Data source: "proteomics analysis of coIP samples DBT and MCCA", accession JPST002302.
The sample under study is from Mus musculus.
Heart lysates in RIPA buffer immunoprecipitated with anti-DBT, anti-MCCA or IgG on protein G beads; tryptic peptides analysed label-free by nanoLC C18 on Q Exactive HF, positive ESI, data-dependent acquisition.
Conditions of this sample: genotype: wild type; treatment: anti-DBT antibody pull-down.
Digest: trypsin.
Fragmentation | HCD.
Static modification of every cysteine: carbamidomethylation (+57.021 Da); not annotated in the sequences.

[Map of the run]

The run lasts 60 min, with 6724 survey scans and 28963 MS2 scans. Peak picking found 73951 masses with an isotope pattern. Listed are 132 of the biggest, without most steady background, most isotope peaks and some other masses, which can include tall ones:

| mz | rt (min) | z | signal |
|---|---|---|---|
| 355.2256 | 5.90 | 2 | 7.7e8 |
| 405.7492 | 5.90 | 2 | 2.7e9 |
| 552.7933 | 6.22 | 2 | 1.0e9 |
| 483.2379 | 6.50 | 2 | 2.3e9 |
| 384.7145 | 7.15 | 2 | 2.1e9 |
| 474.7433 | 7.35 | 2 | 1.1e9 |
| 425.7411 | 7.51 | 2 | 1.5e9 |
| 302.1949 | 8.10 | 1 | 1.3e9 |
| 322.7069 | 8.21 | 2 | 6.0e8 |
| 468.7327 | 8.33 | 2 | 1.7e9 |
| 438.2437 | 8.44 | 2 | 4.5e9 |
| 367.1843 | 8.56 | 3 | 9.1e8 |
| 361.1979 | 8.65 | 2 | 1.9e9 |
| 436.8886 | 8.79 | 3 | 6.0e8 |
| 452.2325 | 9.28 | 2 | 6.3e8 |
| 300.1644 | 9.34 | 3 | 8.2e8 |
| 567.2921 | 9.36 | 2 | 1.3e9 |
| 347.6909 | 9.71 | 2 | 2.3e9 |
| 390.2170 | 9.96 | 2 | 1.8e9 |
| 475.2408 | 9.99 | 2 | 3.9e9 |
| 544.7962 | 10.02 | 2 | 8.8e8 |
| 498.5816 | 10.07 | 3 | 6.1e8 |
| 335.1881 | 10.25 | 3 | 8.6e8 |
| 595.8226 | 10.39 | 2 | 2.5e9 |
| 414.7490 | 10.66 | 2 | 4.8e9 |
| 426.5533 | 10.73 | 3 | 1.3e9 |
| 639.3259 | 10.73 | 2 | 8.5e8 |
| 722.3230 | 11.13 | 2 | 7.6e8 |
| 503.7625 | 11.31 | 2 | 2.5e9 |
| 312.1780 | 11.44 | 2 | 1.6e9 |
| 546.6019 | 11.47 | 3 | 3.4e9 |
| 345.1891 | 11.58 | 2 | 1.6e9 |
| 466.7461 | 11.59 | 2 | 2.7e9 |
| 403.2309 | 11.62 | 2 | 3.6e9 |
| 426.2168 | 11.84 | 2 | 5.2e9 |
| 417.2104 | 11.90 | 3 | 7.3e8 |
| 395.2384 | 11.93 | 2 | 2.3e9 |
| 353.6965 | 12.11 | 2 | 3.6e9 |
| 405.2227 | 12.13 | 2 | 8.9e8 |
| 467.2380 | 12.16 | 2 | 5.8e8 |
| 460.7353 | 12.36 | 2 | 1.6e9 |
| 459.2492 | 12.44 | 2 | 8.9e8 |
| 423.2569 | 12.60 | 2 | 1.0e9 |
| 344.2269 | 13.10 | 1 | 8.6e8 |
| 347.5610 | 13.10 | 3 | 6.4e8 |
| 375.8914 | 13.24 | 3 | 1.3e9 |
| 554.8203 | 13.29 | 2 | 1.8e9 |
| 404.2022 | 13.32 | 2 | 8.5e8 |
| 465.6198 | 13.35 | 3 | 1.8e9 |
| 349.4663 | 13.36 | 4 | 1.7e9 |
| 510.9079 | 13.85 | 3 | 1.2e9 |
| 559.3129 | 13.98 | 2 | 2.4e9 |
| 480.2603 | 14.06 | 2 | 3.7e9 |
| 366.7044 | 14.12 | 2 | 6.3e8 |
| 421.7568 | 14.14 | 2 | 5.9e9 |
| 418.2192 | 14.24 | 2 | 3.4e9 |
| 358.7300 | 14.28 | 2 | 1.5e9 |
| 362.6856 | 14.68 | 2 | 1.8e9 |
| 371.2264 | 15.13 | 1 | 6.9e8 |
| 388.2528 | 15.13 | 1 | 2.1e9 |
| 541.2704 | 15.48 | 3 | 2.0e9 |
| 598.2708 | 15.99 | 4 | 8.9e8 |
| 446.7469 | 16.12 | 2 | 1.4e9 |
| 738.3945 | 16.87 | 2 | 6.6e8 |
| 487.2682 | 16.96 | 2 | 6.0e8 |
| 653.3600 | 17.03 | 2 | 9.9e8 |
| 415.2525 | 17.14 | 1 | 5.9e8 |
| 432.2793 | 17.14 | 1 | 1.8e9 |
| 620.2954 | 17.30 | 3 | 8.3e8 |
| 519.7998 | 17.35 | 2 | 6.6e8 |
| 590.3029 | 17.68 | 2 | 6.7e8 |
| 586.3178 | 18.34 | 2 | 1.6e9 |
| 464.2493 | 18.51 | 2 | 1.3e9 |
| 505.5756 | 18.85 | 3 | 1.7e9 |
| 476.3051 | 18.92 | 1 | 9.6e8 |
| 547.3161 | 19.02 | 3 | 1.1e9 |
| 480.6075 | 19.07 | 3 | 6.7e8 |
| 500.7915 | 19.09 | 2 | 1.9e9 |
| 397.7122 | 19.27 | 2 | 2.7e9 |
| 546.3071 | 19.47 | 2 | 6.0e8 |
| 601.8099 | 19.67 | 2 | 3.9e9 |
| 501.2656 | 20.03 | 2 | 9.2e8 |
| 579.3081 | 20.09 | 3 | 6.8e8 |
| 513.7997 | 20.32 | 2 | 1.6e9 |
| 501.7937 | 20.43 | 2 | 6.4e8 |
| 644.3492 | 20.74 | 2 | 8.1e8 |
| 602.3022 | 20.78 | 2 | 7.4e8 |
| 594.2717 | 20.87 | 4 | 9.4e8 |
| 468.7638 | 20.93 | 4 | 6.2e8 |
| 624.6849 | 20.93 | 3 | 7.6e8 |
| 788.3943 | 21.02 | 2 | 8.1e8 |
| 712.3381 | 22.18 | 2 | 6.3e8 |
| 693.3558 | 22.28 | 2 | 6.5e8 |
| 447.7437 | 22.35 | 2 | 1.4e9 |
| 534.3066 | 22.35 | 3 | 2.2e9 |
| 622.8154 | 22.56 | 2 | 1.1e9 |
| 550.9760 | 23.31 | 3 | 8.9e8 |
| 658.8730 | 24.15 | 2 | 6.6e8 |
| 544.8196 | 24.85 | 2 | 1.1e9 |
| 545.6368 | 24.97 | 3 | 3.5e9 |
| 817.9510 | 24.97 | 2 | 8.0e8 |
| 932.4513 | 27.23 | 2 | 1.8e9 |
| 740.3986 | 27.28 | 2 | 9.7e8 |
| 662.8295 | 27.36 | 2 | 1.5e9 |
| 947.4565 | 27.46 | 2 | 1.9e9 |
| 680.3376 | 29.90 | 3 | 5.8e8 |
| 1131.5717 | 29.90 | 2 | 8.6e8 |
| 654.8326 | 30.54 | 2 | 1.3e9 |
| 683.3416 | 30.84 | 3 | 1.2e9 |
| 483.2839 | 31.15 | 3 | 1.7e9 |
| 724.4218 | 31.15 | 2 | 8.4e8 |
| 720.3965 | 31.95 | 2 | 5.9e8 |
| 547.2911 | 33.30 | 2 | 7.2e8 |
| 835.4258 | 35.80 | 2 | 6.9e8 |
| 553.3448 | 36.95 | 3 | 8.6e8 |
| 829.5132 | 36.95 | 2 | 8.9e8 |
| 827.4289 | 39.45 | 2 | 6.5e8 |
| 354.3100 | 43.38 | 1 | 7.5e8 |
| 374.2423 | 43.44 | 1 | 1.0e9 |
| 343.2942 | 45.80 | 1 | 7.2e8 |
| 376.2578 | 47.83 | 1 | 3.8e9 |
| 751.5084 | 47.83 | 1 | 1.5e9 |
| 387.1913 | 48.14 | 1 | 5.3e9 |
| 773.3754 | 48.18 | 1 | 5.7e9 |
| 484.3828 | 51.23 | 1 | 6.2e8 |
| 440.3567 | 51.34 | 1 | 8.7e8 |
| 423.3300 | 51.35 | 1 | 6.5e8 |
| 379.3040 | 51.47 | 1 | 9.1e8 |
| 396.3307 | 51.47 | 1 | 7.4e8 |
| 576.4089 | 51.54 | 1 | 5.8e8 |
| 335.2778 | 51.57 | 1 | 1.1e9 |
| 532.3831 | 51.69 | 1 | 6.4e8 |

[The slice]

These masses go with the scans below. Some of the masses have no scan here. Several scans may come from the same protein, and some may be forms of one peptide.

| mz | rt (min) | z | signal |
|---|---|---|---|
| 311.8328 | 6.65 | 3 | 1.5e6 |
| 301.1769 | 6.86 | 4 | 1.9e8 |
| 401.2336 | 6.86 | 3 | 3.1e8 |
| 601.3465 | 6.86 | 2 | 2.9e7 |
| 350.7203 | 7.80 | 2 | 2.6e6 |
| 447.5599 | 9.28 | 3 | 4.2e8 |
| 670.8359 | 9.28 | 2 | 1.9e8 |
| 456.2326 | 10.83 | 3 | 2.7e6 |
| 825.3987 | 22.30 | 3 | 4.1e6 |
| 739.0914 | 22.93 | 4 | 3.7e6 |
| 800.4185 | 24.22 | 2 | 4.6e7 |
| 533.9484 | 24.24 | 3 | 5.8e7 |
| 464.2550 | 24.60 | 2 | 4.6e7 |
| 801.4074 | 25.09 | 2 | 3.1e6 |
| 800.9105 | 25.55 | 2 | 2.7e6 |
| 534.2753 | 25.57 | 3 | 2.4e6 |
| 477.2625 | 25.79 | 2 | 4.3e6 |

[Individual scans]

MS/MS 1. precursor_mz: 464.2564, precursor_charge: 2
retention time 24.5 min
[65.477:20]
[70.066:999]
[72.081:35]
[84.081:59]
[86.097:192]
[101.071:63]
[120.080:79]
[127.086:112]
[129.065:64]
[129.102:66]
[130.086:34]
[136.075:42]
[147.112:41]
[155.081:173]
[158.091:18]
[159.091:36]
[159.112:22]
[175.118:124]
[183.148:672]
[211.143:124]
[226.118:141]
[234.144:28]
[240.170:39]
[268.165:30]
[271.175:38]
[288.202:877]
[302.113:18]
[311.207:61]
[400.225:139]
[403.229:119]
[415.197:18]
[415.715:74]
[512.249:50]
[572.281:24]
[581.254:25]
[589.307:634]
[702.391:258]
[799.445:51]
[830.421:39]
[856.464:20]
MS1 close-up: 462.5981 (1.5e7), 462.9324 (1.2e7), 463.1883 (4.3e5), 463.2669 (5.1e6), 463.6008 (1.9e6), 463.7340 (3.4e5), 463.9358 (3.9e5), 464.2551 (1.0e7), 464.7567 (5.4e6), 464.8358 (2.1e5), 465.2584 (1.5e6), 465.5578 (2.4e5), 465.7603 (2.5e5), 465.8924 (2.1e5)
Sequences that fit:
- AGPIWDLR (99%)
Protein: Heterogeneous nuclear ribonucleoprotein Q (Syncrip, Q7TMK9)
Assigned peaks:
m/z 70.066: immonium P
m/z 288.202: y2
m/z 183.148: int. PI-CO
m/z 589.307: y4
m/z 702.391: y5
m/z 86.097: immonium L/I
m/z 155.081: int. GP
m/z 226.118: b3
m/z 400.225: y6(2+)
m/z 211.143: int. PI
m/z 175.118: y1
m/z 403.229: y3
m/z 127.086: int. GP-CO
m/z 129.065: b2
m/z 101.071: a2
m/z 799.445: y6
m/z 512.249: int. PIWD
m/z 271.175: y2-NH3
m/z 159.091: immonium W
m/z 268.165: int. GPI
m/z 572.281: y4-NH3
m/z 856.464: y7
m/z 158.091: y1-NH3
m/z 415.197: int. IWD
m/z 302.113: int. WD

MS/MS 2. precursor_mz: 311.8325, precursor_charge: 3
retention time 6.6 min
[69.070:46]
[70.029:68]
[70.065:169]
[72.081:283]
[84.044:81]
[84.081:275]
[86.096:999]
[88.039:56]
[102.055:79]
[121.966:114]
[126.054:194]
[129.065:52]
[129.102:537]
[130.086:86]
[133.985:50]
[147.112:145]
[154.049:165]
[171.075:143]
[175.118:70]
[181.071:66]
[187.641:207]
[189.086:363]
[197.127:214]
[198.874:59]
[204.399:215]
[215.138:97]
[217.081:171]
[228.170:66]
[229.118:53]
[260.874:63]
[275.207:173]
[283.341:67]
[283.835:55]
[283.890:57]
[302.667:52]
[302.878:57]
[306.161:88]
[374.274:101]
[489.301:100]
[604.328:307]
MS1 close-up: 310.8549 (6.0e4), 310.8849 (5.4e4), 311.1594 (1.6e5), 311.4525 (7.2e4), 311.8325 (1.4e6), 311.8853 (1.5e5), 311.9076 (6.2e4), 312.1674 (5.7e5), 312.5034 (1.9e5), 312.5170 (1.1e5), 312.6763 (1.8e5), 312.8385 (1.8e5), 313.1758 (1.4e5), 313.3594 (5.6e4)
Sequences that fit:
- SEIDN[Deamidated]VKK (99%)
Protein: Keratin, type II cytoskeletal 1 (KRT1, P04264, Homo sapiens) (or a close relative), a common contaminant
Assigned peaks:
m/z 86.096: immonium L/I
m/z 129.102: y1-H2O
m/z 189.086: a2
m/z 604.328: y5
m/z 72.081: immonium V
m/z 84.081: immonium K-NH3
m/z 187.641: y3(2+)
m/z 275.207: y2
m/z 217.081: b2
m/z 147.112: y1
m/z 374.274: y3
m/z 489.301: y4
m/z 306.161: prec-NH3(3+)
m/z 130.086: y1-NH3
m/z 84.044: immonium E-H2O
m/z 102.055: immonium E
m/z 228.170: int. VK
m/z 88.039: immonium D
m/z 229.118: int. ID
m/z 302.667: y5(2+)

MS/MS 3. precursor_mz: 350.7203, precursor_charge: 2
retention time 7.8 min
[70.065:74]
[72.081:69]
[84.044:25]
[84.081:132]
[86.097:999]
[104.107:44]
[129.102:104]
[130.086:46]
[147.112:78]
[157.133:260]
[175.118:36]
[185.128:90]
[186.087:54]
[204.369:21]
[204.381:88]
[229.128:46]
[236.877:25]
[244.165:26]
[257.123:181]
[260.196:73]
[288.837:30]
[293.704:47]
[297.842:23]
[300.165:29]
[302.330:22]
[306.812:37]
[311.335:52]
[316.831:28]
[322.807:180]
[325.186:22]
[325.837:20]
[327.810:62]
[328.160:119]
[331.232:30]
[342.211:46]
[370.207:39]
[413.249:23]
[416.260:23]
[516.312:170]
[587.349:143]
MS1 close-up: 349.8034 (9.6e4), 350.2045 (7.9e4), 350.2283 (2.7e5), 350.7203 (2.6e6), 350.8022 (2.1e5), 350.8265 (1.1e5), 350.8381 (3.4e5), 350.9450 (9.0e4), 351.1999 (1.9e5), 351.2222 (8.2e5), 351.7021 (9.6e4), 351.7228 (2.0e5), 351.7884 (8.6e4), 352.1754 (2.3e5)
Sequences that fit:
- LAGGAAIK (99%)
Protein: Heterogeneous nuclear ribonucleoprotein D-like (Hnrnpdl, D3YTQ3)
Assigned peaks:
m/z 86.097: immonium L/I
m/z 157.133: a2
m/z 257.123: int. AGGA
m/z 516.312: y6
m/z 587.349: y7
m/z 84.081: immonium K-NH3
m/z 129.102: y1-H2O
m/z 185.128: b2
m/z 147.112: y1
m/z 260.196: y2
m/z 186.087: int. AGG
m/z 342.211: a5
m/z 130.086: y1-NH3
m/z 370.207: b5
m/z 331.232: y3

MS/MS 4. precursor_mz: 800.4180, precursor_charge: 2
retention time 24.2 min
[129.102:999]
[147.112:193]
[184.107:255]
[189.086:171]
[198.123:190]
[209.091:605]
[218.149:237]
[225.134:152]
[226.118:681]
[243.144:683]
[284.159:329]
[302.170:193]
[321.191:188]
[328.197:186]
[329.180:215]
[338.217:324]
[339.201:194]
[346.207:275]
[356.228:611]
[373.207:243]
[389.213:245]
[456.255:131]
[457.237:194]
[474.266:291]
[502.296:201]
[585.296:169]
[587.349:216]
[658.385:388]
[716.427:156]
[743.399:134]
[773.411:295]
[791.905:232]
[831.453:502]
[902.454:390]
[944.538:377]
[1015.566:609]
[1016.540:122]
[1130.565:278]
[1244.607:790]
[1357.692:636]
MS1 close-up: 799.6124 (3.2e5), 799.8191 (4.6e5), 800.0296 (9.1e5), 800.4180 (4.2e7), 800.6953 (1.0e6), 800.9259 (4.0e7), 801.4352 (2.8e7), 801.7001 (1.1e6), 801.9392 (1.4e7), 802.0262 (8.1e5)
Sequences that fit:
- NKLNDLEDALQQAK (99%)
Protein: Keratin, type II cytoskeletal 1 (KRT1, P04264, Homo sapiens) (or a close relative), a common contaminant
Assigned peaks:
m/z 129.102: y1-H2O
m/z 1244.607: y11
m/z 243.144: b2
m/z 226.118: b2-NH3
m/z 1357.692: y12
m/z 356.228: b3
m/z 902.454: y8
m/z 658.385: y6
m/z 338.217: b3-H2O
m/z 773.411: y7
m/z 474.266: y4
m/z 1130.565: y10
m/z 346.207: y3
m/z 218.149: y2
m/z 791.905: prec-NH3(2+)
m/z 587.349: y5
m/z 329.180: y3-NH3
m/z 457.237: y4-NH3
m/z 339.201: b3-NH3
m/z 147.112: y1
m/z 328.197: y3-H2O
m/z 585.296: b5
m/z 225.134: b2-H2O
m/z 743.399: y13(2+)
m/z 456.255: y4-H2O

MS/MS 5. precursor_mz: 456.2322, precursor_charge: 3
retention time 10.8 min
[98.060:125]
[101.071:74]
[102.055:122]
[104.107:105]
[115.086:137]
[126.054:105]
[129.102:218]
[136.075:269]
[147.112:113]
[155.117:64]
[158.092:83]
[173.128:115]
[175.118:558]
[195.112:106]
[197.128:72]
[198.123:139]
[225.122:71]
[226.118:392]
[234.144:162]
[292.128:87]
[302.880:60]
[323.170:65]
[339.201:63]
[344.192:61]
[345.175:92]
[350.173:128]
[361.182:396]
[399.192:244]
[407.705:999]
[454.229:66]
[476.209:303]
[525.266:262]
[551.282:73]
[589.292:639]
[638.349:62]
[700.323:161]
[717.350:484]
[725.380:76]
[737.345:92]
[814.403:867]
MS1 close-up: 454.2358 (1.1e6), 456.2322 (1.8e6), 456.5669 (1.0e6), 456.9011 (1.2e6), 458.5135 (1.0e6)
Sequences that fit:
- [Delta:H(2)C(2)]-SKAEAESLYQSK (30%)
Protein: Keratin, type II cytoskeletal 1 (KRT1, P04264, Homo sapiens) (or a close relative), a common contaminant, if the peptide is right
Assigned peaks:
m/z 136.075: immonium Y
m/z 525.266: y4
m/z 129.102: y1-H2O
m/z 234.144: y2
m/z 102.055: immonium E
m/z 147.112: y1
m/z 345.175: y3-NH3
m/z 725.380: y6
m/z 101.071: immonium Q
m/z 225.122: b2-NH3
m/z 454.229: y8-H2O(2+)
m/z 638.349: y5
m/z 344.192: y3-H2O

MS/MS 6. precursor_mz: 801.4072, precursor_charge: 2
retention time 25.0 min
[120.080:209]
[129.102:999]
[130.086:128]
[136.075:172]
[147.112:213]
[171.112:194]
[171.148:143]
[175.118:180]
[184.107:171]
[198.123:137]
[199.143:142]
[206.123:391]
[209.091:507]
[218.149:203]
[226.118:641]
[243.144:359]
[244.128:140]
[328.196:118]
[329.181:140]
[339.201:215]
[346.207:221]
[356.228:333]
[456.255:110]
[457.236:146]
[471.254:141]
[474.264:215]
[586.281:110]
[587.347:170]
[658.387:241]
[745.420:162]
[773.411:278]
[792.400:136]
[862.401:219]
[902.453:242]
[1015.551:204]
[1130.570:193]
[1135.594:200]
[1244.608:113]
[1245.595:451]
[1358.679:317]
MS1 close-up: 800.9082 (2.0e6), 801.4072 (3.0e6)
Sequences that fit:
- NKLN[Deamidated]DLEDALQQAK with an M+1 precursor (90%)
Protein: Keratin, type II cytoskeletal 1 (KRT1, P04264, Homo sapiens) (or a close relative), a common contaminant
Assigned peaks:
m/z 129.102: y1-H2O
m/z 226.118: b2-NH3
m/z 1245.595: y11
m/z 243.144: b2
m/z 356.228: b3
m/z 1358.679: y12
m/z 773.411: y7
m/z 902.453: y8
m/z 658.387: y6
m/z 346.207: y3
m/z 474.264: y4
m/z 339.201: b3-NH3
m/z 147.112: y1
m/z 218.149: y2
m/z 1130.570: y10
m/z 587.347: y5
m/z 457.236: y4-NH3
m/z 471.254: b4
m/z 329.181: y3-NH3
m/z 792.400: prec-NH3(2+)
m/z 130.086: y1-NH3
m/z 328.196: y3-H2O
m/z 586.281: b5
m/z 456.255: y4-H2O

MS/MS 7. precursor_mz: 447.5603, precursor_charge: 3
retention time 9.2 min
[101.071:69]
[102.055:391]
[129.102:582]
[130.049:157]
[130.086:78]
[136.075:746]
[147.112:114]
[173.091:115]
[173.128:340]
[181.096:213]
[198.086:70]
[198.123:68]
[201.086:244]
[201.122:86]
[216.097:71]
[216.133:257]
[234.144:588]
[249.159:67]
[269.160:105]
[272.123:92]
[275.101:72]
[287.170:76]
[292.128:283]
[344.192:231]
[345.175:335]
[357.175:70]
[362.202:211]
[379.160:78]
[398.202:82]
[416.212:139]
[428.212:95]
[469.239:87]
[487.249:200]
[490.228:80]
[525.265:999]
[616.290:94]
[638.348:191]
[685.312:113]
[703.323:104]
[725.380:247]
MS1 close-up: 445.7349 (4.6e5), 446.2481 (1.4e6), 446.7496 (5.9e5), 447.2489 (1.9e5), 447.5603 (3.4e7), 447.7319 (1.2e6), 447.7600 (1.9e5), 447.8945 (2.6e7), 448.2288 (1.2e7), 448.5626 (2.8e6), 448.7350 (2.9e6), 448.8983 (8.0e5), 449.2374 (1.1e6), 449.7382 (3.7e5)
Sequences that fit:
- SKAEAESLYQSK (99%)
Protein: Keratin, type II cytoskeletal 1 (KRT1, P04264, Homo sapiens) (or a close relative), a common contaminant
Assigned peaks:
m/z 525.265: y4
m/z 136.075: immonium Y
m/z 234.144: y2
m/z 129.102: y1-H2O
m/z 102.055: immonium E
m/z 173.128: int. SL-CO
m/z 345.175: y3-NH3
m/z 292.128: int. YQ
m/z 216.133: b2
m/z 725.380: y6
m/z 201.086: int. AE
m/z 344.192: y3-H2O
m/z 362.202: y3
m/z 487.249: b5
m/z 638.348: y5
m/z 416.212: b4
m/z 173.091: y3-NH3(2+)
m/z 147.112: y1
m/z 685.312: b7-H2O
m/z 269.160: b3-H2O
m/z 703.323: b7
m/z 616.290: b6
m/z 272.123: int. AEA
m/z 469.239: b5-H2O
m/z 201.122: int. SL
m/z 398.202: b4-H2O
m/z 130.086: y1-NH3
m/z 379.160: int. YQS
m/z 287.170: b3
m/z 216.097: int. QS
m/z 198.086: int. QS-H2O
m/z 101.071: immonium Q
m/z 198.123: b2-H2O

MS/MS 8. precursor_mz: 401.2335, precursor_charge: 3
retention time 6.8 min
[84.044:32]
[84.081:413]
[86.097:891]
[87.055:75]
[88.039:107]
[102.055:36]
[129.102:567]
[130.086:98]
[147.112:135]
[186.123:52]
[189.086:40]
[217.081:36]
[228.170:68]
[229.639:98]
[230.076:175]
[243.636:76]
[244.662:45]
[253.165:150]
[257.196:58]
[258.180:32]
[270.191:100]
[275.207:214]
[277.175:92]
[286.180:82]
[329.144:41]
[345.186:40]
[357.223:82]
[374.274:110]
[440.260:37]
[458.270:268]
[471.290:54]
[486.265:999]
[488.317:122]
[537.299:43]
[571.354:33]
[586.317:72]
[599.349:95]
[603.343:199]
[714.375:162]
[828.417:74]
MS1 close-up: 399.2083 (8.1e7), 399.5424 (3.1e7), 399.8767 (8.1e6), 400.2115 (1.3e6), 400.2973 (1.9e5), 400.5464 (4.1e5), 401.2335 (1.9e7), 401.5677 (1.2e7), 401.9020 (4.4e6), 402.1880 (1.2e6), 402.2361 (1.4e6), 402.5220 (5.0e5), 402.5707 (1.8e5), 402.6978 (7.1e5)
Against scan 2, this peptide measures about 268.20 Da heavier. Recurring here: scan 2's y1, y2 and y3.
Sequences that fit:
- LRSEIDNVKK (99%)
Protein: Keratin, type II cytoskeletal 1 (KRT1, P04264, Homo sapiens) (or a close relative), a common contaminant
Assigned peaks:
m/z 486.265: b4
m/z 86.097: immonium L/I
m/z 129.102: y1-H2O
m/z 84.081: immonium K-NH3
m/z 458.270: a4
m/z 275.207: y2
m/z 603.343: y5
m/z 230.076: int. DN
m/z 714.375: b6
m/z 253.165: b2-NH3
m/z 147.112: y1
m/z 488.317: y4
m/z 374.274: y3
m/z 88.039: immonium D
m/z 270.191: b2
m/z 130.086: y1-NH3
m/z 599.349: b5
m/z 357.223: b3
m/z 243.636: b4(2+)
m/z 87.055: immonium N
m/z 828.417: b7
m/z 586.317: y5-NH3
m/z 228.170: int. VK
m/z 257.196: y2-H2O
m/z 471.290: y4-NH3
m/z 244.662: y4(2+)
m/z 329.144: int. DNV
m/z 189.086: int. SE-CO
m/z 102.055: immonium E
m/z 217.081: int. SE
m/z 571.354: a5
m/z 84.044: immonium E-H2O
m/z 258.180: y2-NH3

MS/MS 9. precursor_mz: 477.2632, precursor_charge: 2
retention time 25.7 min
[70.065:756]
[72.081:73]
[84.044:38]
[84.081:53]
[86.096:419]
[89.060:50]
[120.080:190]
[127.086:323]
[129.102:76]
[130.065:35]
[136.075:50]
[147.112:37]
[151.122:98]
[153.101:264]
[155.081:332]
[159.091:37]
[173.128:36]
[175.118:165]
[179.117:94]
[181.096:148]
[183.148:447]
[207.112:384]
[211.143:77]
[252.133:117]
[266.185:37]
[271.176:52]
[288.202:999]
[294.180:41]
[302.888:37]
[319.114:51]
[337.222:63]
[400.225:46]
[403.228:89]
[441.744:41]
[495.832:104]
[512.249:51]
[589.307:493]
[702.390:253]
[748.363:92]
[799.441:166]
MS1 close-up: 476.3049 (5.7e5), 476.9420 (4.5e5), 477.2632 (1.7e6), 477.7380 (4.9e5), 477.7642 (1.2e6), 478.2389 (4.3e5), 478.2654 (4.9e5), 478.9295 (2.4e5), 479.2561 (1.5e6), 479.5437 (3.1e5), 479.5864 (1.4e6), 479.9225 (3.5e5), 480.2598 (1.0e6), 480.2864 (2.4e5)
Against scan 1, the neutral mass is about 26.01 Da heavier. Shared peaks include scan 1's y1, y2, y3, y4, y5, y6 and y6(2+). Shifted by that mass: scan 1's b2 to 155.081, b3 to 252.133.
Sequences that fit:
- [Delta:H(2)C(2)]-AGPIWDLR (75%)
Protein: Heterogeneous nuclear ribonucleoprotein Q (Syncrip, Q7TMK9), if the peptide is right
Assigned peaks:
m/z 288.202: y2
m/z 70.065: immonium P
m/z 589.307: y4
m/z 183.148: int. PI-CO
m/z 86.096: immonium L/I
m/z 155.081: b2
m/z 127.086: a2
m/z 702.390: y5
m/z 799.441: y6
m/z 175.118: y1
m/z 252.133: b3
m/z 403.228: y3
m/z 211.143: int. PI
m/z 271.176: y2-NH3
m/z 512.249: int. PIWD
m/z 400.225: y6(2+)
m/z 159.091: immonium W

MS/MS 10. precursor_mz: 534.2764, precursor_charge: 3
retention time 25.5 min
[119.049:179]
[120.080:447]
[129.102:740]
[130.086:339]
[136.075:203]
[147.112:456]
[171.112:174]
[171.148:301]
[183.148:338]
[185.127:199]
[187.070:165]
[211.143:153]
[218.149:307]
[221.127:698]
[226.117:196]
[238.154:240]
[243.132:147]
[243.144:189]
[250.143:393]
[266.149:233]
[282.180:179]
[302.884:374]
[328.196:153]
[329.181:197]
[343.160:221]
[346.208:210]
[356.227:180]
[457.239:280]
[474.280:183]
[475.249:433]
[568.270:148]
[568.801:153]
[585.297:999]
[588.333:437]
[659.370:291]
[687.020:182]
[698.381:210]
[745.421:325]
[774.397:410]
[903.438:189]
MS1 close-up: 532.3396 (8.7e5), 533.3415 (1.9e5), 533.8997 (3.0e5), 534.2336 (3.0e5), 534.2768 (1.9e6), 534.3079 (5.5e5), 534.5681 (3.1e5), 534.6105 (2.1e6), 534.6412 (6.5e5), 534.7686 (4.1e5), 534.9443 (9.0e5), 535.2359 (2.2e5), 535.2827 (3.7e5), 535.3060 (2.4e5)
Compared with scan 4, this peptide measures about 0.99 Da heavier. Recurring here: scan 4's b2, b3, b5, y1, y2 and y3. Shifted by that mass: scan 4's y4 to 475.249, y5 to 588.333, y6 to 659.370, y7 to 774.397, y8 to 903.438.
Sequences that fit:
- NKLNDLEDALQ[Deamidated]QAK (98%)
Protein: Keratin, type II cytoskeletal 1 (KRT1, P04264, Homo sapiens) (or a close relative), a common contaminant
Assigned peaks:
m/z 585.297: b5
m/z 129.102: y1-H2O
m/z 147.112: y1
m/z 588.333: y5
m/z 475.249: y4
m/z 774.397: y7
m/z 130.086: y1-NH3
m/z 218.149: y2
m/z 659.370: y6
m/z 457.239: y4-H2O
m/z 343.160: int. LND
m/z 346.208: y3
m/z 698.381: b6
m/z 185.127: int. AL
m/z 329.181: y3-NH3
m/z 226.117: b2-NH3
m/z 243.144: b2
m/z 903.438: y8
m/z 356.227: b3
m/z 187.070: int. DA
m/z 328.196: y3-H2O
m/z 568.270: b5-NH3
m/z 243.132: int. LE

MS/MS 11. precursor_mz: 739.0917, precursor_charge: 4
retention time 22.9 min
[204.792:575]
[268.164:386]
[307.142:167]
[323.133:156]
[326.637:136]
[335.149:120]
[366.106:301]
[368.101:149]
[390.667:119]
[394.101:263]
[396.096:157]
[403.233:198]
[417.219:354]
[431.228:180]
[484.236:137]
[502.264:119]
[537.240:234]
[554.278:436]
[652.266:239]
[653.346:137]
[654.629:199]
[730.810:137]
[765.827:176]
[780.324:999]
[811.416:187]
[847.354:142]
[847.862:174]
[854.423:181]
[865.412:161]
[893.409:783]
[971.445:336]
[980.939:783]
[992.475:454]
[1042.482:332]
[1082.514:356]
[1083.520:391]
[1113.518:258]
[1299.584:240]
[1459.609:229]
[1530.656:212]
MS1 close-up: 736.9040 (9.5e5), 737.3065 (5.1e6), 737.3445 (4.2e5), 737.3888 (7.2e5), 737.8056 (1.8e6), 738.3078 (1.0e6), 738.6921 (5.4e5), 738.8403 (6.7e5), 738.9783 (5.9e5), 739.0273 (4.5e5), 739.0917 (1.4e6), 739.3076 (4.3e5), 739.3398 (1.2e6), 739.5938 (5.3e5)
Sequences that fit:
- HVN[Deamidated]GQDQIVPGLYACGEAACASVHGANR with an M+1 precursor (90%)
Protein: Succinate dehydrogenase [ubiquinone] flavoprotein subunit, mitochondrial (Sdha, Q8K2B3)
Assigned peaks:
m/z 780.324: b7
m/z 893.409: b8
m/z 980.939: y19(2+)
m/z 992.475: b9
m/z 554.278: y5
m/z 268.164: int. PGL
m/z 417.219: y4
m/z 971.445: y9
m/z 1042.482: y10
m/z 1113.518: y11
m/z 1299.584: y13
m/z 652.266: b6
m/z 537.240: b5
m/z 1459.609: y14
m/z 1530.656: y15
m/z 811.416: y8
m/z 431.228: int. PGLY
m/z 765.827: y15(2+)
m/z 847.862: y16(2+)+i
m/z 865.412: a8
m/z 847.354: y16(2+)
m/z 653.346: y6
m/z 326.637: b6(2+)
m/z 502.264: int. PGLYA
m/z 390.667: b7(2+)

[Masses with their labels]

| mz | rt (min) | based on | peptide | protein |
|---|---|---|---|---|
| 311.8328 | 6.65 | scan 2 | SEIDN[Deamidated]VKK | KRT1 of Homo sapiens (or a close relative), a contaminant |
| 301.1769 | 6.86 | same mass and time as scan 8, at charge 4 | LRSEIDNVKK | KRT1 of Homo sapiens (or a close relative), a contaminant |
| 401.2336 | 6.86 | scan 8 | LRSEIDNVKK | KRT1 of Homo sapiens (or a close relative), a contaminant |
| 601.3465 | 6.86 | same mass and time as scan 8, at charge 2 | LRSEIDNVKK | KRT1 of Homo sapiens (or a close relative), a contaminant |
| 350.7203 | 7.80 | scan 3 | LAGGAAIK | Hnrnpdl |
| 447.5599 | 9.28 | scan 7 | SKAEAESLYQSK | KRT1 of Homo sapiens (or a close relative), a contaminant |
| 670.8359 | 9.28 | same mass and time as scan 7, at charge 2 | SKAEAESLYQSK | KRT1 of Homo sapiens (or a close relative), a contaminant |
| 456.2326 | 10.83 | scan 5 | [Delta:H(2)C(2)]-SKAEAESLYQSK (only a guess) | KRT1 of Homo sapiens (or a close relative), a contaminant, if the peptide is right |
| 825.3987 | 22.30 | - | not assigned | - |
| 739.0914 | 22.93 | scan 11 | HVN[Deamidated]GQDQIVPGLYACGEAACASVHGANR with an M+1 precursor | Sdha |
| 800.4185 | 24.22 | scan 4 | NKLNDLEDALQQAK | KRT1 of Homo sapiens (or a close relative), a contaminant |
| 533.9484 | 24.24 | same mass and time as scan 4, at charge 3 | NKLNDLEDALQQAK | KRT1 of Homo sapiens (or a close relative), a contaminant |
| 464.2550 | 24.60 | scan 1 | AGPIWDLR | Syncrip |
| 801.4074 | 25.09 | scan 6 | NKLN[Deamidated]DLEDALQQAK with an M+1 precursor | KRT1 of Homo sapiens (or a close relative), a contaminant |
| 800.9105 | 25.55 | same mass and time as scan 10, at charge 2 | NKLNDLEDALQ[Deamidated]QAK | KRT1 of Homo sapiens (or a close relative), a contaminant |
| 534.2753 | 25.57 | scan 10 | NKLNDLEDALQ[Deamidated]QAK | KRT1 of Homo sapiens (or a close relative), a contaminant |
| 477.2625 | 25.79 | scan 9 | [Delta:H(2)C(2)]-AGPIWDLR (uncertain) | Syncrip, if the peptide is right |

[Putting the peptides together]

- Scans 2, 4, 6, 7, 8 and 10: 4 peptides of Keratin, type II cytoskeletal 1 (KRT1, P04264, Homo sapiens), a common contaminant. These scans cover residues 365-376, 408-417 and 442-455 of its 644 residues. Scan 5 may belong here too.